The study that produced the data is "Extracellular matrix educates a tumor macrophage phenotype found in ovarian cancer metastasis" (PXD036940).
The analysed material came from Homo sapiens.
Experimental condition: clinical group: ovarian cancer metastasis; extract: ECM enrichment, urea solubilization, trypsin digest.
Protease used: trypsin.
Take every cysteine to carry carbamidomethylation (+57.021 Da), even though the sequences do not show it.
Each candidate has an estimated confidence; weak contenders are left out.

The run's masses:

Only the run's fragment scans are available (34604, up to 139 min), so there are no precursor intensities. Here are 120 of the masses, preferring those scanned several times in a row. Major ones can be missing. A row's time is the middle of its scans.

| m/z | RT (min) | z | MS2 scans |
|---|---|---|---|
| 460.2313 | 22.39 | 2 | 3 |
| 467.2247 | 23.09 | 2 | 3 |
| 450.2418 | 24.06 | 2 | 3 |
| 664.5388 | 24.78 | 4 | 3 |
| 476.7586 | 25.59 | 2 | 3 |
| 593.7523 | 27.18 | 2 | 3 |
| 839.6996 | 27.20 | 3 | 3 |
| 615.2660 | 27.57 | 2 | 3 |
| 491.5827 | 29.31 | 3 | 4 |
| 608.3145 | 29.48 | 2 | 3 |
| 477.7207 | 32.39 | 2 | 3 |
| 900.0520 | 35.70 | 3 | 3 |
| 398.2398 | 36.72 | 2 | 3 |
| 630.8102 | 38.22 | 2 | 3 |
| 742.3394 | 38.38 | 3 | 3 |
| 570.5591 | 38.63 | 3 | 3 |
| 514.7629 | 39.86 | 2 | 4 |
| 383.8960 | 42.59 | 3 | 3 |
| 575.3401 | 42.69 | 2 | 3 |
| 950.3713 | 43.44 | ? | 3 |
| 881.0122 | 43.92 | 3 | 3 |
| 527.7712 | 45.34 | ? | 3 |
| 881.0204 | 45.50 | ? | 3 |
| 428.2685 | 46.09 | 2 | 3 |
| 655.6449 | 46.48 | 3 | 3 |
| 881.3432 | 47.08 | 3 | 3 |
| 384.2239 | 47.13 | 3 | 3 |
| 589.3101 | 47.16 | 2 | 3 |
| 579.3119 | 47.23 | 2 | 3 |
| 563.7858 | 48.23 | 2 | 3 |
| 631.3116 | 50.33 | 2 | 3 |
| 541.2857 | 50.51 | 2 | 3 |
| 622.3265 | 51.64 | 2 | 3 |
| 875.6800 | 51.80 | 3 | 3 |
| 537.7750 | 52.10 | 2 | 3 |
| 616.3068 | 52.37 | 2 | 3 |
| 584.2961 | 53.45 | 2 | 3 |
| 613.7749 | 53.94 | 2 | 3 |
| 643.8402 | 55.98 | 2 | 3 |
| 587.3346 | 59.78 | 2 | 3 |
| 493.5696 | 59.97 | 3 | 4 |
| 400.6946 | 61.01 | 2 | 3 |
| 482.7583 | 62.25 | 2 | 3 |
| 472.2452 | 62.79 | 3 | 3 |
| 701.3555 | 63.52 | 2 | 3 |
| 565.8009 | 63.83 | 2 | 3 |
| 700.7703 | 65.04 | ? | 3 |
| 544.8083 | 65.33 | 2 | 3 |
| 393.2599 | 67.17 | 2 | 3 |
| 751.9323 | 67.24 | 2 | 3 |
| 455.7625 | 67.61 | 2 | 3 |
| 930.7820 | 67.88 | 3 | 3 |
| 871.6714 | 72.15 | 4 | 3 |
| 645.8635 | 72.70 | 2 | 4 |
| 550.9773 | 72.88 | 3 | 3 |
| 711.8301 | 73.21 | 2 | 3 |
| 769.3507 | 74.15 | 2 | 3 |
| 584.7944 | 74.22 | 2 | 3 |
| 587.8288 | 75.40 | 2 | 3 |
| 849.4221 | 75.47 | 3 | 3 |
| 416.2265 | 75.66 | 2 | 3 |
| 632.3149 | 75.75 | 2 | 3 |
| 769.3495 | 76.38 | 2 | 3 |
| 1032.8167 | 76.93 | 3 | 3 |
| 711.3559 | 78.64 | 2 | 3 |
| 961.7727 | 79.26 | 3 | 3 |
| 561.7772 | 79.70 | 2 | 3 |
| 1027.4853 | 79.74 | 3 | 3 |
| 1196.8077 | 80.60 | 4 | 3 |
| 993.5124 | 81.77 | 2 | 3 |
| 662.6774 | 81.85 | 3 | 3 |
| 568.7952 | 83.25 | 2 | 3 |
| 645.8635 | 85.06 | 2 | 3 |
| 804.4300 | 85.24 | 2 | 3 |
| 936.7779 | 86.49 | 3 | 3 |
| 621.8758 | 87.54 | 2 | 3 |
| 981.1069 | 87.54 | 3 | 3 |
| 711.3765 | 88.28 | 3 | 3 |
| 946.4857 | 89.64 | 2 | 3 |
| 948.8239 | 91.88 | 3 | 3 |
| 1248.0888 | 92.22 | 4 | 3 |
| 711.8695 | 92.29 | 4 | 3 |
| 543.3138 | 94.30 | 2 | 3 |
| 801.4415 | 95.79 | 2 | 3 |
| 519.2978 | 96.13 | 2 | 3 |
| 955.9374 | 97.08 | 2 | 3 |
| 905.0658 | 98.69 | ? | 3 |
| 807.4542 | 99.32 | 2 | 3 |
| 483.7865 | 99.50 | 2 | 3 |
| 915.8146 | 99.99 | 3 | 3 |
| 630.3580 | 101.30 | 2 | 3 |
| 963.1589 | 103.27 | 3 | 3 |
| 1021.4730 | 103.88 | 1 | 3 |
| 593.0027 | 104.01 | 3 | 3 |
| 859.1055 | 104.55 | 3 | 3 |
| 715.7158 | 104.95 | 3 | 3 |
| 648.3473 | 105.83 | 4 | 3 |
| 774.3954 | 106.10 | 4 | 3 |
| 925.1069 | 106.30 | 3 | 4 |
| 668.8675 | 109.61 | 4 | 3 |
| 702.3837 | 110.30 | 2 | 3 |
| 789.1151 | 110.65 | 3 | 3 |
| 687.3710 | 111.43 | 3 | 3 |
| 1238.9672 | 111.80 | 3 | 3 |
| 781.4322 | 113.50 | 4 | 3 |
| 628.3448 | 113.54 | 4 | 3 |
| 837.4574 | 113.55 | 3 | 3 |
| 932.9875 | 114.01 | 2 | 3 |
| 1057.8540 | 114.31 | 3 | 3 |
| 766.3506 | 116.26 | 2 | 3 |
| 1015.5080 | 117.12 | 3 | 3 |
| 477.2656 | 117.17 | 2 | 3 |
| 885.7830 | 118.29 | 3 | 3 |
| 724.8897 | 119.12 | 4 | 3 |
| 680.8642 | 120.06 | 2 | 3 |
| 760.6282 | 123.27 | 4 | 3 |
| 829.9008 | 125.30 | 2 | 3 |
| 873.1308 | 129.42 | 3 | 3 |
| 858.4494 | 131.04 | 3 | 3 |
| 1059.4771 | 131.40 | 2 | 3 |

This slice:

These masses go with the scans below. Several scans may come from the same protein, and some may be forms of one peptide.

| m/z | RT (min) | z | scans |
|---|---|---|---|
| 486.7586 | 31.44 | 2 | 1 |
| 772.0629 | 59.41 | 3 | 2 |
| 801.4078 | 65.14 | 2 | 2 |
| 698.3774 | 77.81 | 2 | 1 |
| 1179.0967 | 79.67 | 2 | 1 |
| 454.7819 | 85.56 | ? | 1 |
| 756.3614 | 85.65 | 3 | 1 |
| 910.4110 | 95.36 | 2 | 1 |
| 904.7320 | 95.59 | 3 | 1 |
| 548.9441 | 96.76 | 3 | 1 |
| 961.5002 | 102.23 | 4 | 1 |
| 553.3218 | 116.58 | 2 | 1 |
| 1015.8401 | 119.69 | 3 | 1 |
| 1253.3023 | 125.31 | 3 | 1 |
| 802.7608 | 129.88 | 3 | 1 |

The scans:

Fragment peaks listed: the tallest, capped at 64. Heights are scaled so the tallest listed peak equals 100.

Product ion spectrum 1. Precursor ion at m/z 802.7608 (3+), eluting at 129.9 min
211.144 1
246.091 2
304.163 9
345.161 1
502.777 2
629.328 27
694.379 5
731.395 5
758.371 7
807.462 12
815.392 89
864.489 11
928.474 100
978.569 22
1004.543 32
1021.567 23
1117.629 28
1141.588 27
Fragment matches: 304.16 (y2 +ER) | 629.33 (y5 +PID) | 758.37 (y6 +E) | 815.39 (y7 +G) | 928.47 (y8 +I) | 211.14 (b2 +IP) | 694.38 (b7) | 807.46 (b8 +L) | 864.49 (b9 +G) | 731.40 (b14-NH3(2+))
Top hit: IPVGPETLGRIMN(+0.98)VIGEPIDER
Posterior probability: 75%
Alternatives: IPVGPETLGRIMNVIGEPIDER via the M+1 peak (10%)
A deamidated peptide is hard to tell from a heavier isotope of the unmodified one.

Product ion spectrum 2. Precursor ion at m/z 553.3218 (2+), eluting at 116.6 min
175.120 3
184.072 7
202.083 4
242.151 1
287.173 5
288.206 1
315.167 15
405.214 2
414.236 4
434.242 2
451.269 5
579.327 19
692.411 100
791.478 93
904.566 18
Fragment matches: 175.12 (y1 +R) | 288.21 (y2 +L) | 451.27 (y3 +Y) | 579.33 (y4 +Q) | 692.41 (y5 +L) | 791.48 (y6 +V) | 904.57 (y7 +L) | 202.08 (b2 +(+43.01)-SA) | 315.17 (b3 +L) | 414.24 (b4 +V) | 434.24 (y3-NH3) | 184.07 (b2-H2O) | 287.17 (a3) | 242.15 (LQ internal) | 405.21 (LQY internal)
Top hit: (+43.01)-SALVLQYLR
Posterior probability: 90%

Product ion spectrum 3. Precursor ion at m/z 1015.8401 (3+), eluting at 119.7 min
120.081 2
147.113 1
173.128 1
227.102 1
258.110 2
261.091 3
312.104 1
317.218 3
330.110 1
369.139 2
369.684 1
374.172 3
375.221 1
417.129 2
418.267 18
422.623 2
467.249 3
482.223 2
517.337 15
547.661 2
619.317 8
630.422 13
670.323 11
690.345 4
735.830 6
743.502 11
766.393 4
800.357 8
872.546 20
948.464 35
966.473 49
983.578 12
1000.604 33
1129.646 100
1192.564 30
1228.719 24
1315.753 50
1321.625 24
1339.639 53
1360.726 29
Fragment matches: 147.11 (y1 +K) | 317.22 (y3 +GI) | 418.27 (y4 +T) | 517.34 (y5 +V) | 630.42 (y6 +L) | 743.50 (y7 +I) | 872.55 (y8 +E) | 1000.60 (y9 +Q) | 1129.65 (y10 +E) | 1228.72 (y11 +V) | 1315.75 (y12 +S) | 766.39 (b7) | 966.47 (b9 +EA) | 1192.56 (b11 +PE) | 1339.64 (b12 +F) | 670.32 (b12(2+)) | 735.83 (b13(2+) +M) | 800.36 (b14(2+) +E) | 983.58 (y9-NH3) | 948.46 (b9-H2O) | 1321.63 (b12-H2O) | 227.10 (PE internal) | 258.11 (EQ internal) | 261.09 (ME internal) | 374.17 (PEF internal) | 619.32 (PIHAEA internal) | 120.08 (imm F)
Top hit: Q(+0.98)FAPIHAEAPEFMEMSVEQEILVTGIK
Posterior probability: 98%

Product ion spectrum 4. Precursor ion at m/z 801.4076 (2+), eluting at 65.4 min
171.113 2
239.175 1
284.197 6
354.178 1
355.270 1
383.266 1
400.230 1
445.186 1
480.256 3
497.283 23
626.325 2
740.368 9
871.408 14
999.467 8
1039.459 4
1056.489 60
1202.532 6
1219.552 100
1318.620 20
Fragment matches: 400.23 (y4) | 497.28 (y5 +P) | 626.33 (y6 +E) | 740.37 (y7 +N) | 871.41 (y8 +M) | 999.47 (y9 +Q) | 1056.49 (y10 +G) | 1219.55 (y11 +Y) | 1318.62 (y12 +V) | 171.11 (b2 +VA) | 284.20 (b3 +L) | 383.27 (b4 +V) | 480.26 (y5-NH3) | 1039.46 (y10-NH3) | 1202.53 (y11-NH3) | 355.27 (a4)
Top hit: VALVYGQMNEPPGAR
Posterior probability: 99%

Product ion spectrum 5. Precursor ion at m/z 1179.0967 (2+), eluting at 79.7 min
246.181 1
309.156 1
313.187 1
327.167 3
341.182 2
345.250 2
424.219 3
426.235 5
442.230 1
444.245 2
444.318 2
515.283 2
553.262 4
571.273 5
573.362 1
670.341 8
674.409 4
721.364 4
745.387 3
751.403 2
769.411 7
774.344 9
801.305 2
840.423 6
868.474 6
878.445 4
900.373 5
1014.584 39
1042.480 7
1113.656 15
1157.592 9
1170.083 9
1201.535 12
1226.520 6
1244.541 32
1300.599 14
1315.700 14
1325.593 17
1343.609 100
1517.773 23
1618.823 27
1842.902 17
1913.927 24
Fragment matches: 246.18 (y2 +VK) | 345.25 (y3 +V) | 444.32 (y4 +V) | 573.36 (y5 +E) | 674.41 (y6 +T) | 1014.58 (y10) | 1113.66 (y11 +V) | 1315.70 (y13 +SD) | 1517.77 (y15 +SD) | 1618.82 (y16 +T) | 878.45 (y17(2+) +H) | 1842.90 (y18 +S) | 444.25 (b4) | 515.28 (b5 +A) | 840.42 (b8 +SHT) | 1042.48 (b10 +SD) | 1244.54 (b12 +SD) | 1343.61 (b13 +V) | 327.17 (b3-H2O) | 426.24 (b4-H2O) | 721.36 (b7-H2O) | 1226.52 (b12-H2O) | 1325.59 (b13-H2O) | 1170.08 (prec-H2O(2+)) | 341.18 (VPSG internal) | 442.23 (PSGVT internal) | 571.27 (PSGVTE internal)
Top hit: (+43.01)-VTTVASHTSDSDVPSGVTEVVVK
Posterior probability: 75%

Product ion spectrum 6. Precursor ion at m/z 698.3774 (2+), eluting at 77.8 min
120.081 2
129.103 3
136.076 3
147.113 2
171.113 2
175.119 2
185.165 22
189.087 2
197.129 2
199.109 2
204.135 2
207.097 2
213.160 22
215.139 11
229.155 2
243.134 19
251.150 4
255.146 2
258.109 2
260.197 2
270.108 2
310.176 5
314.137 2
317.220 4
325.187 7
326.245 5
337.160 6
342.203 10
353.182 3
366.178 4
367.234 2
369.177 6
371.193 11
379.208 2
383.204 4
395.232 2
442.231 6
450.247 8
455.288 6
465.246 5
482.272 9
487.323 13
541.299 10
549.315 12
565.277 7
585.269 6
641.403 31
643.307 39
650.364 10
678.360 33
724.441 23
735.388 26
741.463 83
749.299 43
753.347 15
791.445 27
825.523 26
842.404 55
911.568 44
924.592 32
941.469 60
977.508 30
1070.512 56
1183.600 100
Fragment matches: 207.10 (y2 +ST) | 643.31 (y6) | 842.40 (y8 +AQ) | 941.47 (y9 +V) | 1070.51 (y10 +E) | 1183.60 (y11 +L) | 213.16 (b2 +LV) | 326.25 (b3 +L) | 455.29 (b4 +E) | 189.09 (y2-H2O) | 185.17 (a2) | 337.16 (AQH internal) | 342.20 (VLE internal) | 379.21 (QHL internal) | 450.25 (AQHL internal)
Top hit: LVLEVAQHLGEST
Posterior probability: 99%

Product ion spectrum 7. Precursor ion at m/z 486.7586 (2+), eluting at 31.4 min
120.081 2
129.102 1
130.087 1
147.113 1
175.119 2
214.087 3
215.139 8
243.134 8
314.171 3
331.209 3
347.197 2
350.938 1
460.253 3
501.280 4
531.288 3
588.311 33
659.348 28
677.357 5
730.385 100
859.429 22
Fragment matches: 175.12 (y1 +R) | 331.21 (y3 +GV) | 460.25 (y4 +E) | 531.29 (y5 +A) | 588.31 (y6 +G) | 659.35 (y7 +A) | 730.39 (y8 +A) | 859.43 (y9 +E) | 243.13 (b2 +LE) | 314.17 (b3 +A) | 215.14 (a2)
Top hit: LEAAGAEGVR
Posterior probability: 99%

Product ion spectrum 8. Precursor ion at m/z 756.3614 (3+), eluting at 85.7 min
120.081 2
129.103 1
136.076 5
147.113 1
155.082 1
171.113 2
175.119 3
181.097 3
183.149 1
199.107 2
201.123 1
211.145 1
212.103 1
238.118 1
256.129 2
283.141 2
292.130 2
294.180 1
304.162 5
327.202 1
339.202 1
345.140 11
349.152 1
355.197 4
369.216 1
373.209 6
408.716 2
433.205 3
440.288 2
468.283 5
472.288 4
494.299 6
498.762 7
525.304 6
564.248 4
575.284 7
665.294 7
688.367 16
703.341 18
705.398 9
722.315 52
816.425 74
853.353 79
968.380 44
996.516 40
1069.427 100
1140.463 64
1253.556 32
Fragment matches: 175.12 (y1 +R) | 304.16 (y2 +E) | 433.21 (y3 +Q(+0.98)) | 564.25 (y4 +M) | 665.29 (y5 +T) | 722.32 (y6 +G) | 853.35 (y7 +M) | 968.38 (y8 +D) | 1069.43 (y9 +T) | 1140.46 (y10 +A) | 1253.56 (y11 +L) | 211.15 (b2 +IP) | 369.22 (b4 +SA) | 468.28 (b5 +V) | 525.30 (b6 +G) | 688.37 (b7 +Y) | 816.43 (b8 +Q) | 996.52 (b10-H2O) | 183.15 (a2) | 440.29 (a5) | 171.11 (AV internal) | 181.10 (PT-H2O internal) | 199.11 (PT internal) | 238.12 (PSA-H2O internal) | 256.13 (PSA internal) | 292.13 (YQ internal) | 349.15 (GYQ internal) | 355.20 (PSAV internal) | 575.28 (PSAVGY internal) | 136.08 (imm Y)
Top hit: IPSAVGYQPTLATDMGTMQ(+0.98)ER
Posterior probability: 99%

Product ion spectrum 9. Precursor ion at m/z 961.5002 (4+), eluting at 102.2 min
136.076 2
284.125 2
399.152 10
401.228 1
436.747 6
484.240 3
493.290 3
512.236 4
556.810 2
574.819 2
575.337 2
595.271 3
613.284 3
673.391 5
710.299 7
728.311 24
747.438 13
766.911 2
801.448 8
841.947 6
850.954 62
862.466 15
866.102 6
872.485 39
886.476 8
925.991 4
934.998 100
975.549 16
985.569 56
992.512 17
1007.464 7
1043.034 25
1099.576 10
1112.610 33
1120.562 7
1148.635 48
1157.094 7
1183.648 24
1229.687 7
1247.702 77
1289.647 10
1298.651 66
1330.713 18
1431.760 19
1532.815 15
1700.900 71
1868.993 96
Fragment matches: 747.44 (y7) | 862.47 (y8 +D) | 975.55 (y9 +L) | 1112.61 (y10 +H) | 556.81 (y10(2+)) | 1183.65 (y11 +A) | 1330.71 (y12 +F) | 1431.76 (y13 +T) | 1532.82 (y14 +T) | 766.91 (y14(2+)) | 1700.90 (y16 +PA) | 850.95 (y16(2+)) | 886.48 (y17(2+) +A) | 1868.99 (y18 +P) | 935.00 (y18(2+)) | 992.51 (y19(2+) +D) | 1043.03 (y20(2+) +T) | 1099.58 (y21(2+) +L) | 1157.09 (y22(2+) +D) | 1298.65 (y25(2+) +PAD) | 866.10 (y25(3+)) | 673.39 (b7) | 801.45 (b8 +Q) | 401.23 (b8(2+)) | 872.49 (b9 +A) | 436.75 (b9(2+)) | 985.57 (b10 +I) | 493.29 (b10(2+)) | 1148.64 (b11 +Y) | 574.82 (b11(2+)) | 1247.70 (b12 +V) | 841.95 (y16-H2O(2+)) | 925.99 (y18-H2O(2+)) | 1289.65 (y25-H2O(2+)) | 1229.69 (b12-H2O) | 284.13 (PAD internal) | 399.15 (PADD internal) | 512.24 (PADDL internal) | 613.28 (PADDLT internal) | 136.08 (imm Y)
Top hit: KGSITSVQAIYVPADDLTDPAPATTFAHLDATTVLSR
Posterior probability: 99%

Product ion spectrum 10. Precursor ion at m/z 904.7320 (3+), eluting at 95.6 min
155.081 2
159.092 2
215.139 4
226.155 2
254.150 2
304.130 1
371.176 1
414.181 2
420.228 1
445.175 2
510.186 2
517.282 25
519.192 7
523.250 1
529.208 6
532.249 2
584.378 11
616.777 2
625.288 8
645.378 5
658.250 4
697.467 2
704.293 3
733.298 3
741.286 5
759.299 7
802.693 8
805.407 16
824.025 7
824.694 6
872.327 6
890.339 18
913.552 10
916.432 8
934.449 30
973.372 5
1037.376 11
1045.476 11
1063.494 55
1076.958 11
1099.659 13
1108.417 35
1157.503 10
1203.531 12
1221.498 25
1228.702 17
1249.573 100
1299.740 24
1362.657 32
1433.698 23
Fragment matches: 420.23 (y3 +CLK) | 517.28 (y4 +P) | 645.38 (y5 +K) | 805.41 (y6 +C) | 934.45 (y7 +E) | 1063.49 (y8 +E) | 532.25 (y8(2+)) | 1249.57 (y9 +W) | 625.29 (y9(2+)) | 1362.66 (y10 +L) | 1433.70 (y11 +A) | 824.03 (y20(3+)) | 916.43 (y7-H2O) | 1045.48 (y8-H2O) | 523.25 (y8-H2O(2+)) | 616.78 (y9-NH3(2+)) | 215.14 (a2) | 155.08 (PG internal) | 226.16 (KP internal) | 254.15 (PGV internal) | 371.18 (PCL internal) | 414.18 (PGVC internal) | 445.18 (WEE internal) | 529.21 (PGVCN(+0.98) internal) | 658.25 (PGVCN(+0.98)E internal) | 159.09 (imm W)
Top hit: ELPGVCN(+0.98)ETM(+15.99)MALWEECKPCLK
Posterior probability: 80%
Alternatives: ELP(+15.99)GVCNETMMALWEECKPCLK via the M+1 peak (5%)

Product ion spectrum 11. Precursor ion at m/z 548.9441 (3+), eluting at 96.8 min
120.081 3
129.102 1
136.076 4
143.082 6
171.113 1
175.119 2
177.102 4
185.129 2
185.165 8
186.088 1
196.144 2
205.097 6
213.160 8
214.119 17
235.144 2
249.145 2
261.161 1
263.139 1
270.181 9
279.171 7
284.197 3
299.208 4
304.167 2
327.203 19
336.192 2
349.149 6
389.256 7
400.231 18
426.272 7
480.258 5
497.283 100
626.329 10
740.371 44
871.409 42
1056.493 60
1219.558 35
Compared with scan 4, this peptide measures about 43.01 Da heavier. Shared peaks include scan 4's y4, y5, y6, y7, y8, y10 and y11. Moved by the same mass: scan 4's b2 to 214.12, b3 to 327.20, b4 to 426.27.
Fragment matches: 175.12 (y1 +R) | 400.23 (y4 +PGA) | 497.28 (y5 +P) | 249.15 (y5(2+)) | 626.33 (y6 +E) | 740.37 (y7 +N) | 871.41 (y8 +M) | 1056.49 (y10 +GQ) | 1219.56 (y11 +Y) | 143.08 (b1 +(+43.01)-V) | 214.12 (b2 +A) | 327.20 (b3 +L) | 426.27 (b4 +V) | 480.26 (y5-NH3) | 299.21 (a3) | 185.13 (AL internal) | 185.17 (LV-CO internal) | 186.09 (GQ internal) | 213.16 (LV internal) | 235.14 (VY-CO internal) | 263.14 (VY internal) | 284.20 (ALV internal) | 349.15 (YGQ internal) | 136.08 (imm Y)
Top hit: (+43.01)-VALVYGQMNEPPGAR
Posterior probability: 75%

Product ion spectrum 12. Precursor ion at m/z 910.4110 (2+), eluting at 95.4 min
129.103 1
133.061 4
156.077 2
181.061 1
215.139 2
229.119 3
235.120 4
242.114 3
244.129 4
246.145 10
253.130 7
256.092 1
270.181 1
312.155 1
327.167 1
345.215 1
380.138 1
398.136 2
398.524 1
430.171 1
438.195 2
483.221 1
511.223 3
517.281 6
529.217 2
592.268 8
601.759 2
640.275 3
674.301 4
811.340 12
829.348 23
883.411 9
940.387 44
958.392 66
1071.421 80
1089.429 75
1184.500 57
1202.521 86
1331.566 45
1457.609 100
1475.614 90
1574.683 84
Fragment matches: 133.06 (y1 +N) | 246.15 (y2 +I) | 345.22 (y3 +V) | 829.35 (b7) | 958.39 (b8 +E) | 1089.43 (b9 +M) | 1202.52 (b10 +I) | 601.76 (b10(2+)) | 1331.57 (b11 +E) | 1475.61 (b13 +SG) | 1574.68 (b14 +V) | 229.12 (y2-NH3) | 398.14 (b4-H2O) | 511.22 (b5-H2O) | 811.34 (b7-H2O) | 940.39 (b8-H2O) | 1071.42 (b9-H2O) | 1184.50 (b10-H2O) | 1457.61 (b13-H2O) | 244.13 (SGV internal) | 270.18 (GVI internal) | 430.17 (YHE internal)
Top hit: EGNDLYHEMIESGVIN
Posterior probability: 95%

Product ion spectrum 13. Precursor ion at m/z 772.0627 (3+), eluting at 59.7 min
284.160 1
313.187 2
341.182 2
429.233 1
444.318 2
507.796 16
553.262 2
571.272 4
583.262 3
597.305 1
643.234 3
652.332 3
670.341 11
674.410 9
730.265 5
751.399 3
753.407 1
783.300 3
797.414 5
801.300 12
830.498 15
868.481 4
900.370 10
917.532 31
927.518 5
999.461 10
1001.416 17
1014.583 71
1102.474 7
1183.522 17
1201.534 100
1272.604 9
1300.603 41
Fragment matches: 444.32 (y4) | 674.41 (y6 +TE) | 830.50 (y8 +GV) | 917.53 (y9 +S) | 1014.58 (y10 +P) | 507.80 (y10(2+)) | 797.41 (b8) | 1201.53 (b12) | 1300.60 (b13 +V) | 284.16 (b3-H2O) | 1183.52 (b12-H2O) | 1272.60 (a13) | 341.18 (VPSG internal) | 429.23 (VTEV internal) | 571.27 (PSGVTE internal)
Top hit: VTTVASHTSDSDVPSGVTEVVVK
Posterior probability: 90%

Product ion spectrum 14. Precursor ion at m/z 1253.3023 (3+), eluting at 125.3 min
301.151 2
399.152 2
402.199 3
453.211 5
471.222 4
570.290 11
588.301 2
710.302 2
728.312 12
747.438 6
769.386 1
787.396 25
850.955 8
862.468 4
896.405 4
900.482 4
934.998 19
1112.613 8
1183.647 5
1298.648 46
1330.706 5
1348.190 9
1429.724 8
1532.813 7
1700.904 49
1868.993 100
Fragment matches: 747.44 (y7) | 862.47 (y8 +D) | 1112.61 (y10 +HL) | 1183.65 (y11 +A) | 1532.81 (y14 +TTF) | 1700.90 (y16 +PA) | 850.96 (y16(2+)) | 1868.99 (y18 +PA) | 935.00 (y18(2+)) | 1298.65 (y25(2+)) | 1348.19 (y26(2+) +V) | 1429.72 (y27(2+) +Y) | 301.15 (b3 +(+43.01)-GSI) | 402.20 (b4 +T) | 588.30 (b6 +SV) | 787.40 (b8 +QA) | 900.48 (b9 +I) | 1330.71 (b13) | 471.22 (b5-H2O) | 570.29 (b6-H2O) | 769.39 (b8-H2O) | 399.15 (PADD internal)
Top hit: (+43.01)-GSITSVQAIYVPADDLTDPAPATTFAHLDATTVLSR
Posterior probability: 35%

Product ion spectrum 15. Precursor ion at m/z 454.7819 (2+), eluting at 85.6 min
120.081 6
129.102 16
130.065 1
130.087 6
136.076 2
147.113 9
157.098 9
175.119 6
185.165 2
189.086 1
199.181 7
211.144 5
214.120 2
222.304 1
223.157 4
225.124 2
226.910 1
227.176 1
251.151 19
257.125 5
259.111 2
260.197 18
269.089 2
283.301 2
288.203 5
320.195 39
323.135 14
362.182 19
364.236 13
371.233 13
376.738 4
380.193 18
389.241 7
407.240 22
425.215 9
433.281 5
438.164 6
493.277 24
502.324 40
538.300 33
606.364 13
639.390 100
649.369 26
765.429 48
Fragment matches: 147.11 (y1 +K) | 260.20 (y2 +L) | 502.32 (y4 +EL) | 251.15 (b2 +LH) | 407.24 (b4 +GV) | 649.37 (b6 +EL) | 129.10 (y1-H2O) | 130.09 (y1-NH3) | 223.16 (a2)
Top hit: LHGVELLK
Posterior probability: 35%

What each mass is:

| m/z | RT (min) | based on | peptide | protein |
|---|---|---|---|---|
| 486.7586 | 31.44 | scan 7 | LEAAGAEGVR | CHRD |
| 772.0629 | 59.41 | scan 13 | VTTVASHTSDSDVPSGVTEVVVK | CLU |
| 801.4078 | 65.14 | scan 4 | VALVYGQMNEPPGAR | ATP5F1B |
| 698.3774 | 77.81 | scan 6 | LVLEVAQHLGEST | ATP5F1B |
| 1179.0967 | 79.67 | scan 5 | (+43.01)-VTTVASHTSDSDVPSGVTEVVVK (uncertain) | CLU, if the peptide is right |
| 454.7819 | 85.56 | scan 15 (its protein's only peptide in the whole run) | LHGVELLK (only a guess) | TRPM7, if the peptide is right (rests on one peptide) |
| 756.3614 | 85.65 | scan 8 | IPSAVGYQPTLATDMGTMQ(+0.98)ER | ATP5F1B |
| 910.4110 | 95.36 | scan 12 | EGNDLYHEMIESGVIN | ATP5F1B |
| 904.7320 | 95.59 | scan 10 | ELPGVCN(+0.98)ETM(+15.99)MALWEECKPCLK (modification uncertain) | CLU |
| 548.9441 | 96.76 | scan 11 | (+43.01)-VALVYGQMNEPPGAR (uncertain) | ATP5F1B, if the peptide is right |
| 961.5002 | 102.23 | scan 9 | KGSITSVQAIYVPADDLTDPAPATTFAHLDATTVLSR | ATP5F1B |
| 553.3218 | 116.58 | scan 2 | (+43.01)-SALVLQYLR | F9 |
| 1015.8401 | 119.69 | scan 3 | Q(+0.98)FAPIHAEAPEFMEMSVEQEILVTGIK | ATP5F1B |
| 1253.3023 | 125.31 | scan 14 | (+43.01)-GSITSVQAIYVPADDLTDPAPATTFAHLDATTVLSR (only a guess) | ATP5F1B, if the peptide is right |
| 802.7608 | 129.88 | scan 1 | IPVGPETLGRIMN(+0.98)VIGEPIDER (uncertain) | ATP5F1B |

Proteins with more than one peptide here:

- Scans 1, 3, 4, 6, 8, 9 and 12: 7 peptides of ATP synthase F(1) complex subunit beta, mitochondrial (ATP5F1B, P06576). These scans cover residues 95-107, 134-155, 162-188, 242-257, 265-279, 325-345 and 351-387 of its 529 residues. Scans 11 and 14 may belong here too.
- Scans 10 and 13: 2 peptides of Clusterin (CLU, P10909). These scans cover residues 97-118 and 386-408 of its 449 residues. Scan 5 may belong here too.